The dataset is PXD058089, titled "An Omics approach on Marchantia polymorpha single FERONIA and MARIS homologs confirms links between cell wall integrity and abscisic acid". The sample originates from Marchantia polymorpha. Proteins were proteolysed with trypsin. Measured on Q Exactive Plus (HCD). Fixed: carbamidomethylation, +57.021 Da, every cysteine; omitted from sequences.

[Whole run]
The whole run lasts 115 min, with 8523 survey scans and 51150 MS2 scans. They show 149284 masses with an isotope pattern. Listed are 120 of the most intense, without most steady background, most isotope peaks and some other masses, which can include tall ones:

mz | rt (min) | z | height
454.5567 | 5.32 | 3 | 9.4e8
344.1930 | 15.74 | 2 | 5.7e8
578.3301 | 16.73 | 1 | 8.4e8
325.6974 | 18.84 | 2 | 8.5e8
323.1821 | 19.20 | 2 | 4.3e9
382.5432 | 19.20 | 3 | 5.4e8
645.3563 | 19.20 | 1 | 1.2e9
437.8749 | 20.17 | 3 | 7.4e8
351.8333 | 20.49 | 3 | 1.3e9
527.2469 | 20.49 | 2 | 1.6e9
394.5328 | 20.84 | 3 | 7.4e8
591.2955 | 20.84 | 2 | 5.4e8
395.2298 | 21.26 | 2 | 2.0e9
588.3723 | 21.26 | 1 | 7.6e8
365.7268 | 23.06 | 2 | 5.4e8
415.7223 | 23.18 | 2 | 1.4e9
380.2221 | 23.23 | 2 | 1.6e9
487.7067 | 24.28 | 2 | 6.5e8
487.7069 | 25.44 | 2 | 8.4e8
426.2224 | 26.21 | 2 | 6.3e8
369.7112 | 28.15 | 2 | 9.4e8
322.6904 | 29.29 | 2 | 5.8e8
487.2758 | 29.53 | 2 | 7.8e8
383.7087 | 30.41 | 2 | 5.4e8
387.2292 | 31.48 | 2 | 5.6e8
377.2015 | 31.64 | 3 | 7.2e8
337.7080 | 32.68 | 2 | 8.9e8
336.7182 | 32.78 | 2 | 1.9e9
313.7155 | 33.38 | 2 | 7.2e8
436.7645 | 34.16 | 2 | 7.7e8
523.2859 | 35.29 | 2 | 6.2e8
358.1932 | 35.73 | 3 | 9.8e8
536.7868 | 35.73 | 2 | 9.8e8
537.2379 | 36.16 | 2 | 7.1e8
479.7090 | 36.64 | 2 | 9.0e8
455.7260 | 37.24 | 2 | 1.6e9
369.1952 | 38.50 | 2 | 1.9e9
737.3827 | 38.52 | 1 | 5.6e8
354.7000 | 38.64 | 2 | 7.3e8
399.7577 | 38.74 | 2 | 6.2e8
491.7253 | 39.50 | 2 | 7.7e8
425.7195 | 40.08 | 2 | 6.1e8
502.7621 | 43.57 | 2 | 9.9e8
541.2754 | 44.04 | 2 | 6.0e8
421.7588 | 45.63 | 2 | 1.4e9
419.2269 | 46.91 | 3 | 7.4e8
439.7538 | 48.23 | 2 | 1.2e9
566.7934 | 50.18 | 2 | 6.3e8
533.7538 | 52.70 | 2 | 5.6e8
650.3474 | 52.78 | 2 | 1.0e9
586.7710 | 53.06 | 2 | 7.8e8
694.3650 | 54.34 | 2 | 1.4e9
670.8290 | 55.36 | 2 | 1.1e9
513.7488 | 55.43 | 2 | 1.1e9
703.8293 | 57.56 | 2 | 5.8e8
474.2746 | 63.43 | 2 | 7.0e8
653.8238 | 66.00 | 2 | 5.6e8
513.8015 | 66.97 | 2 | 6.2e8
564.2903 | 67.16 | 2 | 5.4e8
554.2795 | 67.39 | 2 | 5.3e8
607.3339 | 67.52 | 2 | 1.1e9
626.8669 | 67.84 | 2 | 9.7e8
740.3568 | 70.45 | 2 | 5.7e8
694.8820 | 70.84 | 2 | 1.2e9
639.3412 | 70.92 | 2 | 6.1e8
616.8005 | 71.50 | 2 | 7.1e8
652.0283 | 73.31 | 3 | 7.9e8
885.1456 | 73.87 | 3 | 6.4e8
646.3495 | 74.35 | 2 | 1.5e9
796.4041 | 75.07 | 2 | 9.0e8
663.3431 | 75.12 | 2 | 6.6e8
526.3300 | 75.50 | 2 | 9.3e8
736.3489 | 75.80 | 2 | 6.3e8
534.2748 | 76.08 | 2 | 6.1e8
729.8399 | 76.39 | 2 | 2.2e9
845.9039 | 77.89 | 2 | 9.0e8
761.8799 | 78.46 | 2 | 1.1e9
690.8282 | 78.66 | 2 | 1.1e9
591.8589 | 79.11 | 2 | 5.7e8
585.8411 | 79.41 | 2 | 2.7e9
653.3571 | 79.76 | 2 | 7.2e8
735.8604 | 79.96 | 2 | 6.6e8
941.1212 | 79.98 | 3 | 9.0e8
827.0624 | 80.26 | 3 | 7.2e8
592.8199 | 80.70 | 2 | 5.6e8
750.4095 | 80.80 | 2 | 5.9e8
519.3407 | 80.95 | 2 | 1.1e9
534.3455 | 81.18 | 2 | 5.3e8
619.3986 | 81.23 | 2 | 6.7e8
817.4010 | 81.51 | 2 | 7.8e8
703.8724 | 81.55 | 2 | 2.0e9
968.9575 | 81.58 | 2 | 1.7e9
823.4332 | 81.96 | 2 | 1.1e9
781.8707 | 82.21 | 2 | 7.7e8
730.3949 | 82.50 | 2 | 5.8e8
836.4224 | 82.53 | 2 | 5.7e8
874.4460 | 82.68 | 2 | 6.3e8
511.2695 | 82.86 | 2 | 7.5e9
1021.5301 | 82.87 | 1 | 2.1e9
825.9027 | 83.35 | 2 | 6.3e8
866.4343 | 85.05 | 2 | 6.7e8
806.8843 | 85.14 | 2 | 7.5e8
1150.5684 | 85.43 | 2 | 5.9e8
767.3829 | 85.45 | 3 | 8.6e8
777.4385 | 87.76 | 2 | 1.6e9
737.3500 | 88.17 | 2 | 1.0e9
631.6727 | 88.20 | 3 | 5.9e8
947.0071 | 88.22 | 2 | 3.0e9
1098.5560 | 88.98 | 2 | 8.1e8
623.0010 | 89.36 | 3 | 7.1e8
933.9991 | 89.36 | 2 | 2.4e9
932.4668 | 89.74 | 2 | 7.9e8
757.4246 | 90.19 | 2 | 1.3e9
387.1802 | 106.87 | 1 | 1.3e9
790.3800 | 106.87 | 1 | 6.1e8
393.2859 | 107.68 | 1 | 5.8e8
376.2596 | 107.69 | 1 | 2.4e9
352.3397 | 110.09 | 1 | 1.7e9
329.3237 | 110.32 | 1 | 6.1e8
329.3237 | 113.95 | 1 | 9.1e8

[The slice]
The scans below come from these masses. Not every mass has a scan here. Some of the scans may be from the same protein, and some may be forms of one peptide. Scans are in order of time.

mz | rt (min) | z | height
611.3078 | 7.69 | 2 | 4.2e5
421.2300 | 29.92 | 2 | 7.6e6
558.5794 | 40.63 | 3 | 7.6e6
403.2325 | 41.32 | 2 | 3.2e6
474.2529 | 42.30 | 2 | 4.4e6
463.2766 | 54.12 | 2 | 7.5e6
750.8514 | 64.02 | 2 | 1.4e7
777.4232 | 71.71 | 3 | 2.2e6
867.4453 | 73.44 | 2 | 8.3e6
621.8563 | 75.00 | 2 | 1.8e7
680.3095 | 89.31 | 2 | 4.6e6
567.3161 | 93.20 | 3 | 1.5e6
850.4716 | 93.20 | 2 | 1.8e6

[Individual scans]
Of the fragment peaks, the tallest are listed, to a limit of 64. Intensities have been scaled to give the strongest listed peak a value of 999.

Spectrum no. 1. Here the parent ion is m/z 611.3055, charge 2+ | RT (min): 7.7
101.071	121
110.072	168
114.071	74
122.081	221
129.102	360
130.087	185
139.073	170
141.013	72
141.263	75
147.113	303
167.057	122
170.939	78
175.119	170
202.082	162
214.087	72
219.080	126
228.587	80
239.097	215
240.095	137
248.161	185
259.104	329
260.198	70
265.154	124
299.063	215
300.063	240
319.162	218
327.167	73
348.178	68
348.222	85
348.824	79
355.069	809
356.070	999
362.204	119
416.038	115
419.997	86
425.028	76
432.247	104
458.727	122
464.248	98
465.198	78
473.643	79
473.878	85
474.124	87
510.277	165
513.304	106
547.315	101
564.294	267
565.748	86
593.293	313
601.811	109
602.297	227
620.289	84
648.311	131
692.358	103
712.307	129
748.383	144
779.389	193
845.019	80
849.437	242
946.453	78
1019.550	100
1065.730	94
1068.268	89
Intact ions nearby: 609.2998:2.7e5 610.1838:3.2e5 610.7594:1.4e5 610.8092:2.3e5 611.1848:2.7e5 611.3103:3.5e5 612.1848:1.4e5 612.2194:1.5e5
Identified fragments: none made
Candidate: no confident match

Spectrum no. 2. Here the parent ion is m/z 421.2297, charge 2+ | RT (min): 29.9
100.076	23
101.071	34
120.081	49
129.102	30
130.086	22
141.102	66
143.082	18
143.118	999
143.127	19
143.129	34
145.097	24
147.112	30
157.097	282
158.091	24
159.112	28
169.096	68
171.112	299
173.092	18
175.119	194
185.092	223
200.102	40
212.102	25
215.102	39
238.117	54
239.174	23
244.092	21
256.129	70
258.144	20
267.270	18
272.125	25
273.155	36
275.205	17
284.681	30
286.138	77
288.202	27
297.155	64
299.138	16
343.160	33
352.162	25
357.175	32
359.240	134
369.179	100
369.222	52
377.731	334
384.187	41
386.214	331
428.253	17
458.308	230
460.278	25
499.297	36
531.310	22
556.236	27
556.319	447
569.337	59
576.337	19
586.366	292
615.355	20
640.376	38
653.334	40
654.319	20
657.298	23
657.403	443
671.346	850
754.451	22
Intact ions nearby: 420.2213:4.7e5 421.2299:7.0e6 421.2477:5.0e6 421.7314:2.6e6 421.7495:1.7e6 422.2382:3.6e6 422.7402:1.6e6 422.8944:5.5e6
Identified fragments: 175.119 (y1 +R); 386.214 (y3 +PN); 499.297 (y4 +L); 556.319 (y5 +G); 671.346 (y6 +D); 171.112 (b2 +AV); 286.138 (b3 +D); 343.160 (b4 +G); 158.091 (y1-17); 653.334 (y6-18); 654.319 (y6-17); 143.118 (a2); 258.144 (a3); 212.102 (internal-PN); 215.102 (internal-VD); 272.125 (internal-VDG)
Candidate: AVDGLPNR
Est. probability: 0.99
Further peaks fit a co-eluting peptide: SPAQVALR/2 at m/z 421.25, with 185.092 (b2); 256.129 (b3); 288.202 (y2); 359.240 (y3); 384.187 (b4); 458.308 (y4); 586.366 (y5); 657.403 (y6); 754.451 (y7)

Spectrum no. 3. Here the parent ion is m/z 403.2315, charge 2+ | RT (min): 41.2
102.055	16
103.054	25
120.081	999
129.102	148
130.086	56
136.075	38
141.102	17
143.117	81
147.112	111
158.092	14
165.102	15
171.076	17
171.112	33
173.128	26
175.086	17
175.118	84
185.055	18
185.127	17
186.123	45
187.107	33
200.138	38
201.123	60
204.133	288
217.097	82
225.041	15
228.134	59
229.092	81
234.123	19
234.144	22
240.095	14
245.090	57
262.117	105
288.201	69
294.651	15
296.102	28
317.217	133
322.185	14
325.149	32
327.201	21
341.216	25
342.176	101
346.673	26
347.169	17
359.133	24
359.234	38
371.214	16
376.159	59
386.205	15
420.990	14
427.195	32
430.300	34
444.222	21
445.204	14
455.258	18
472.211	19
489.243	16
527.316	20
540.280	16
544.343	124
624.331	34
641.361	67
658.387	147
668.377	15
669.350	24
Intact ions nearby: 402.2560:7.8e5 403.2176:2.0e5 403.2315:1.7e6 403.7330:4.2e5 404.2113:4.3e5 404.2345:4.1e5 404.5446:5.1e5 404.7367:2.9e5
Identified fragments: 147.112 (y1 +K); 204.133 (y2 +G); 317.217 (y3 +I); 430.300 (y4 +L); 544.343 (y5 +N); 658.387 (y6 +N); 262.117 (b2 +FN); 376.159 (b3 +N); 489.243 (b4 +L); 129.102 (y1-18); 130.086 (y1-17); 186.123 (y2-18); 187.107 (y2-17); 527.316 (y5-17); 641.361 (y6-17); 245.090 (b2-17); 359.133 (b3-17); 234.123 (a2); 143.117 (internal-IG-28); 171.112 (internal-IG); 200.138 (internal-NL-28); 228.134 (internal-NL); 229.092 (internal-NN); 341.216 (internal-NLI); 342.176 (internal-NNL); 455.258 (internal-NNLI); 120.081 (imm. F)
Candidate: FNNLIGK
Est. probability: 0.99

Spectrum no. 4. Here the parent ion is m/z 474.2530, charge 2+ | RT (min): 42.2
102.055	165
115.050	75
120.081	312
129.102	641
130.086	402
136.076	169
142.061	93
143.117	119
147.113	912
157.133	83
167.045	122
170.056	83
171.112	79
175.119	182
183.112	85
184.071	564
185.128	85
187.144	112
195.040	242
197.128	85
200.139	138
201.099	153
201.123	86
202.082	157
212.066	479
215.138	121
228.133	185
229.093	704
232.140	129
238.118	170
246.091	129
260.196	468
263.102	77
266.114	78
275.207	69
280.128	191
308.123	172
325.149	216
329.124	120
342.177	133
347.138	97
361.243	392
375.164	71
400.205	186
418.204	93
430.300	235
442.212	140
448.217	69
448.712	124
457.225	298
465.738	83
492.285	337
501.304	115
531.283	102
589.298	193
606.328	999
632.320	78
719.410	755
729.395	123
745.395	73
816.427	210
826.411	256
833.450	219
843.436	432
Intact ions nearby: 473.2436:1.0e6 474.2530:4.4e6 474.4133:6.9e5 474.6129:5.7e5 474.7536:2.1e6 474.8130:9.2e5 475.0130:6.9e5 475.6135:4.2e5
Identified fragments: 147.113 (y1 +K); 260.196 (y2 +L); 361.243 (y3 +T); 492.285 (y4 +M); 606.328 (y5 +N); 719.410 (y6 +L); 833.450 (y7 +N); 229.093 (b2 +NN); 342.177 (b3 +L); 129.102 (y1-18); 130.086 (y1-17); 589.298 (y5-17); 816.427 (y7-17); 212.066 (b2-17); 325.149 (b3-17); 201.099 (a2); 465.738 (prec-17^2); 187.144 (internal-TL-28); 197.128 (internal-TL-18); 200.139 (internal-NL-28); 215.138 (internal-TL); 228.133 (internal-NL); 246.091 (internal-NM); 329.124 (internal-NMT-18); 347.138 (internal-NMT)
Candidate: NNLNMTLK
Est. probability: 0.99

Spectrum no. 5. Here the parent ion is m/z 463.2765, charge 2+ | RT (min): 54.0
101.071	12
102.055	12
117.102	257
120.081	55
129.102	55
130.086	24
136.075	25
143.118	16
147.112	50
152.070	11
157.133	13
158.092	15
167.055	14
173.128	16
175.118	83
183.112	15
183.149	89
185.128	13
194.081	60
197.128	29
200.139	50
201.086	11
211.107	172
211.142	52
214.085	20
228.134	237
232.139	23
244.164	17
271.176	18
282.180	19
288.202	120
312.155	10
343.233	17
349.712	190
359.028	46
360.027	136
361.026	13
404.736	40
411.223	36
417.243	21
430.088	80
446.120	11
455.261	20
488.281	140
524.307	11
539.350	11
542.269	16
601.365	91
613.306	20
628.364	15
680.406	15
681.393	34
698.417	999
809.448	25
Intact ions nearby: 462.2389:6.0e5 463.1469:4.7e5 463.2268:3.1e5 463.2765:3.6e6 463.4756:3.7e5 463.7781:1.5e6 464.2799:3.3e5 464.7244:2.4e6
Identified fragments: 175.118 (y1 +R); 288.202 (y2 +L); 417.243 (y3 +E); 488.281 (y4 +A); 601.365 (y5 +L); 698.417 (y6 +P); 349.712 (y6^2); 228.134 (b2 +VQ); 158.092 (y1-17); 271.176 (y2-17); 680.406 (y6-18); 681.393 (y6-17); 809.448 (y7-17); 404.736 (y7-18^2); 211.107 (b2-17); 200.139 (a2); 157.133 (internal-LA-28); 183.149 (internal-PL-28); 185.128 (internal-LA); 201.086 (internal-AE); 211.142 (internal-PL); 282.180 (internal-PLA); 411.223 (internal-PLAE); 524.307 (internal-PLAEL); 101.071 (imm. Q); 102.055 (imm. E)
Candidate: VQPLAELR
Est. probability: 0.99

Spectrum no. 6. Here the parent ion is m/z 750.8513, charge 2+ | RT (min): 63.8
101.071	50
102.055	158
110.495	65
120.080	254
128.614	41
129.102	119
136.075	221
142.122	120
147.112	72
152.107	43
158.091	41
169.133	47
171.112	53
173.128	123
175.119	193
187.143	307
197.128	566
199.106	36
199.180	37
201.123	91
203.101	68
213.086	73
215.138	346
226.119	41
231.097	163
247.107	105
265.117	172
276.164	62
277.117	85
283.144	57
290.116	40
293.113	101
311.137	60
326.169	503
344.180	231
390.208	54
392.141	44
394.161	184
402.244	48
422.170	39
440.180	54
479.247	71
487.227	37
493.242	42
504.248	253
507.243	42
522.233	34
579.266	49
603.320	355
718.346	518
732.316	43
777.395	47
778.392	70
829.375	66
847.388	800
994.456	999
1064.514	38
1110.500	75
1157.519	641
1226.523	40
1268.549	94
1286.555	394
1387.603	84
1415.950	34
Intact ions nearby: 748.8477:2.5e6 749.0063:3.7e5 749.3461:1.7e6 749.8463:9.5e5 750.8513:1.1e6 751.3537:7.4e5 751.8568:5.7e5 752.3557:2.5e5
Identified fragments: 175.119 (y1 +R); 276.164 (y2 +T); 390.208 (y3 +N); 504.248 (y4 +N); 603.320 (y5 +V); 718.346 (y6 +D); 847.388 (y7 +E); 994.456 (y8 +F); 1157.519 (y9 +Y); 579.266 (y9^2); 1286.555 (y10 +E); 1387.603 (y11 +T); 215.138 (b2 +LT); 344.180 (b3 +E); 507.243 (b4 +Y); 158.091 (y1-17); 487.227 (y4-17); 829.375 (y7-18); 1268.549 (y10-18); 197.128 (b2-18); 326.169 (b3-18); 187.143 (a2); 479.247 (a4); 203.101 (internal-TE-28); 213.086 (internal-TE-18); 231.097 (internal-TE); 265.117 (internal-EY-28); 277.117 (internal-FE); 283.144 (internal-YF-28); 293.113 (internal-EY); 311.137 (internal-YF); 392.141 (internal-FED); 394.161 (internal-TEY); 422.170 (internal-EYF-18); 440.180 (internal-EYF); 102.055 (imm. E); 120.080 (imm. F); 136.075 (imm. Y)
Candidate: LTEYFEDVNNTR
Est. probability: 0.99

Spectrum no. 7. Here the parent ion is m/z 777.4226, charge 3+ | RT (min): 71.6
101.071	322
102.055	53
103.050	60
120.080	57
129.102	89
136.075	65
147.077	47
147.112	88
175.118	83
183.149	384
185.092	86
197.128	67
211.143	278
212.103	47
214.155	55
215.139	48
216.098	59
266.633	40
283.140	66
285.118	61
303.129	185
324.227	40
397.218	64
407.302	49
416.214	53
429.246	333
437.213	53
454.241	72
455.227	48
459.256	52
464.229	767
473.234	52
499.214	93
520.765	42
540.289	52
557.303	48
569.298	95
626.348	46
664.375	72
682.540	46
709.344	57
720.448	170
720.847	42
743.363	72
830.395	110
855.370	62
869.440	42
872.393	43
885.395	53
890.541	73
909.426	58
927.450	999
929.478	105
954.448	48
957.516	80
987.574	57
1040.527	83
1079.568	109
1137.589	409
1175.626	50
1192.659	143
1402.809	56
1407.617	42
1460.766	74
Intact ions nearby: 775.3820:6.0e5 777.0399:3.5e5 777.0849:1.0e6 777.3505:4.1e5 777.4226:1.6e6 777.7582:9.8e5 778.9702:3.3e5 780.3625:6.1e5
Identified fragments: 147.112 (y1 +K); 429.246 (y4 +PGQ); 557.303 (y5 +Q); 743.363 (y7 +GE); 830.395 (y8 +S); 927.450 (y9 +P); 464.229 (y9^2); 1040.527 (y10 +L); 520.765 (y10^2); 1137.589 (y11 +P); 569.298 (y11^2); 957.516 (y19^2); 303.129 (b3 +SSQ); 416.214 (b4 +L); 473.234 (b5 +G); 869.440 (b9); 1079.568 (b11 +PL); 540.289 (b11^2); 1192.659 (b12 +I); 1402.809 (b14 +PL); 129.102 (y1-18); 909.426 (y9-18); 285.118 (b3-18); 455.227 (b5-18); 1175.626 (b12-17); 147.077 (a2); 183.149 (internal-PL-28); 185.092 (internal-PS); 211.143 (internal-PL); 212.103 (internal-PN); 216.098 (internal-SQ); 283.140 (internal-QPG); 324.227 (internal-PLI); 397.218 (internal-PNGK); 499.214 (internal-PSGEQ); 101.071 (imm. Q); 102.055 (imm. E)
Candidate: SSQLGPNGKPLIPLPSGEQPGQK at M+1
Est. probability: 0.99

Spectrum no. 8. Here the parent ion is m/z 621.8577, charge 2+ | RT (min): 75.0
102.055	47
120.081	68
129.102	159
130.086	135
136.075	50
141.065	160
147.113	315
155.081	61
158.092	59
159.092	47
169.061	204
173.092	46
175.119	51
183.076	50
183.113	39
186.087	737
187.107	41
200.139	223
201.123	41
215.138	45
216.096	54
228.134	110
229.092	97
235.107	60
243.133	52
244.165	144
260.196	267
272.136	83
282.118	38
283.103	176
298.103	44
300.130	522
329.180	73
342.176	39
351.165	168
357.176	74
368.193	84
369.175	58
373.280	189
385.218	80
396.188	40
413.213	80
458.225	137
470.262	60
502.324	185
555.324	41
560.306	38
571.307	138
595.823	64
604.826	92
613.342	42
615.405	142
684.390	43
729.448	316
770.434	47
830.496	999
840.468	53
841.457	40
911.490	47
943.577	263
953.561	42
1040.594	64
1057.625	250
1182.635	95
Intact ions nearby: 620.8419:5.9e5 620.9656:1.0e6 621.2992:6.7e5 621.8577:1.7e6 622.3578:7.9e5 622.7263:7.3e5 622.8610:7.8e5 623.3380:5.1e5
Identified fragments: 147.113 (y1 +K); 260.196 (y2 +L); 373.280 (y3 +I); 502.324 (y4 +E); 615.405 (y5 +I); 729.448 (y6 +N); 830.496 (y7 +T); 943.577 (y8 +L); 1057.625 (y9 +N); 186.087 (b2 +AN); 300.130 (b3 +N); 413.213 (b4 +L); 129.102 (y1-18); 130.086 (y1-17); 1040.594 (y9-17); 169.061 (b2-17); 282.118 (b3-18); 283.103 (b3-17); 396.188 (b4-17); 158.092 (a2); 272.136 (a3); 385.218 (a4); 613.342 (prec-17^2); 200.139 (internal-NL-28); 215.138 (internal-LT); 216.096 (internal-TN); 228.134 (internal-NL); 229.092 (internal-NN); 243.133 (internal-IE); 329.180 (internal-NLT); 342.176 (internal-NNL); 357.176 (internal-NIE); 458.225 (internal-TNIE); 470.262 (internal-NIEI); 102.055 (imm. E)
Candidate: ANNLTNIEILK
Est. probability: 0.99

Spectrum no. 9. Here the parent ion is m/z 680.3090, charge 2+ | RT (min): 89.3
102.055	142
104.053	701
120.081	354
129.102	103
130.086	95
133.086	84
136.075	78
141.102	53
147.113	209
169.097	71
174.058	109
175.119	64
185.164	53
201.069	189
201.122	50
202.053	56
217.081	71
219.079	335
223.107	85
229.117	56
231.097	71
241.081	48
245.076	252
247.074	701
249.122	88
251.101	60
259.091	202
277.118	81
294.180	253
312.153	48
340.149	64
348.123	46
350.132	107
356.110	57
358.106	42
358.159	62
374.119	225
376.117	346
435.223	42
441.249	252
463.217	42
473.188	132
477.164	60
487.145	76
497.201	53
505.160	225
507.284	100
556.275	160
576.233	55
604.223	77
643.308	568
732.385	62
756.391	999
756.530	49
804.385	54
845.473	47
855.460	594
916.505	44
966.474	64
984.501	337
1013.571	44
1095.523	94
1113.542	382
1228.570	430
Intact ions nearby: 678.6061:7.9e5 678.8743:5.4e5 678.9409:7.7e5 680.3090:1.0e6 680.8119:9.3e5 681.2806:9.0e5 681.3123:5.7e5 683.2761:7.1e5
Identified fragments: 147.113 (y1 +K); 294.180 (y2 +F); 441.249 (y3 +F); 556.275 (y4 +D); 643.308 (y5 +S); 756.391 (y6 +L); 855.460 (y7 +V); 984.501 (y8 +E); 1113.542 (y9 +E); 1228.570 (y10 +D); 247.074 (b2 +MD); 376.117 (b3 +E); 505.160 (b4 +E); 604.223 (b5 +V); 129.102 (y1-18); 130.086 (y1-17); 1095.523 (y9-18); 358.106 (b3-18); 487.145 (b4-18); 219.079 (a2); 348.123 (a3); 477.164 (a4); 576.233 (a5); 201.122 (internal-LS); 217.081 (internal-DE-28); 229.117 (internal-EV); 231.097 (internal-EE-28); 241.081 (internal-EE-18); 245.076 (internal-DE); 259.091 (internal-EE); 340.149 (internal-EEV-18); 350.132 (internal-SDF); 356.110 (internal-DEE-18); 358.159 (internal-EEV); 374.119 (internal-DEE); 463.217 (internal-LSDF); 473.188 (internal-DEEV); 497.201 (internal-SDFF); 102.055 (imm. E); 104.053 (imm. M); 120.081 (imm. F)
Candidate: MDEEVLSDFFK
Est. probability: 0.99

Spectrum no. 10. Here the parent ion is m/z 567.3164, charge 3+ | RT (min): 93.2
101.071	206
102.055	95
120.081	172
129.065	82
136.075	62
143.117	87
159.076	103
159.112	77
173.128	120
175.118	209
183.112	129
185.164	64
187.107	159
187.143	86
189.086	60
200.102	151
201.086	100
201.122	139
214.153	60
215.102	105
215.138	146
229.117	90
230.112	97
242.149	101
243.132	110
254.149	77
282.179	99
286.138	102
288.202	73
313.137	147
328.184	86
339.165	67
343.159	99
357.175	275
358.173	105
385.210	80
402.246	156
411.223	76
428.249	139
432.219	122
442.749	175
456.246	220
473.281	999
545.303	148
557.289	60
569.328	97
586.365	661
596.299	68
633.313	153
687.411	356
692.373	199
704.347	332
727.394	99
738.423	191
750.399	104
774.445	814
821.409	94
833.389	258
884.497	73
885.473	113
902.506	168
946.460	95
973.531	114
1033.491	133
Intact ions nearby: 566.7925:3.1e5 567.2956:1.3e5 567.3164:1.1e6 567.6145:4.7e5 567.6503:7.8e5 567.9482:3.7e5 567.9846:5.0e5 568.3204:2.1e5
Identified fragments: 175.118 (y1 +R); 288.202 (y2 +L); 402.246 (y3 +N); 473.281 (y4 +A); 586.365 (y5 +I); 687.411 (y6 +T); 774.445 (y7 +S); 902.506 (y8 +Q); 973.531 (y9 +A); 129.065 (b2 +AG); 242.149 (b3 +I); 357.175 (b4 +D); 456.246 (b5 +V); 569.328 (b6 +L); 727.394 (b8 +SA); 884.497 (y8-18); 885.473 (y8-17); 442.749 (y8-18^2); 339.165 (b4-18); 101.071 (a2); 214.153 (a3); 428.249 (a5); 159.076 (internal-SA); 173.128 (internal-LS-28); 183.112 (internal-LS-18); 187.107 (internal-DV-28); 187.143 (internal-TI-28); 189.086 (internal-ST); 200.102 (internal-AQ); 201.122 (internal-LS); 215.102 (internal-DV); 215.138 (internal-TI); 229.117 (internal-ID); 230.112 (internal-SAA); 286.138 (internal-GID); 328.184 (internal-IDV); 358.173 (internal-SAAQ); 385.210 (internal-GIDV)
Candidate: AGIDVLSAAQSTIANLR
Est. probability: 0.99

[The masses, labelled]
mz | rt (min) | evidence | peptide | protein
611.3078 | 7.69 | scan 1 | not assigned | -
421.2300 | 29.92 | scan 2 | AVDGLPNR | Coenzyme Q-binding protein COQ10 START domain-containing protein (A0AAF6B547)
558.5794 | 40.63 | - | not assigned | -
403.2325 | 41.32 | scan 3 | FNNLIGK | Exocyst complex component Sec6 (A0AAF6AS71)
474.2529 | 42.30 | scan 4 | NNLNMTLK | Exocyst complex component Sec6 (A0AAF6AS71)
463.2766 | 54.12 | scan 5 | VQPLAELR | Exocyst complex component Sec6 (A0AAF6AS71)
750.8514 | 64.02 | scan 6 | LTEYFEDVNNTR | Exocyst complex component Sec6 (A0AAF6AS71)
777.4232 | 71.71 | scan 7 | SSQLGPNGKPLIPLPSGEQPGQK at M+1 | Exocyst complex component Sec6 (A0AAF6AS71)
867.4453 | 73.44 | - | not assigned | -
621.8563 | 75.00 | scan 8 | ANNLTNIEILK | Exocyst complex component Sec6 (A0AAF6AS71)
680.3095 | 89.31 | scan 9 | MDEEVLSDFFK | Exocyst complex component Sec6 (A0AAF6AS71)
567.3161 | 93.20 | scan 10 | AGIDVLSAAQSTIANLR | Exocyst complex component Sec6 (A0AAF6AS71)
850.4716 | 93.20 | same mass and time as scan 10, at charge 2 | AGIDVLSAAQSTIANLR | Exocyst complex component Sec6 (A0AAF6AS71)

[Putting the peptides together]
- Scans 3, 4, 5, 6, 7, 8, 9 and 10: 8 peptides of Exocyst complex component Sec6 (Mp_1g20220, A0AAF6AS71). These scans cover residues 62-78, 109-116, 172-183, 249-271, 295-301, 362-372, 644-654 and 666-673 of its 763 residues.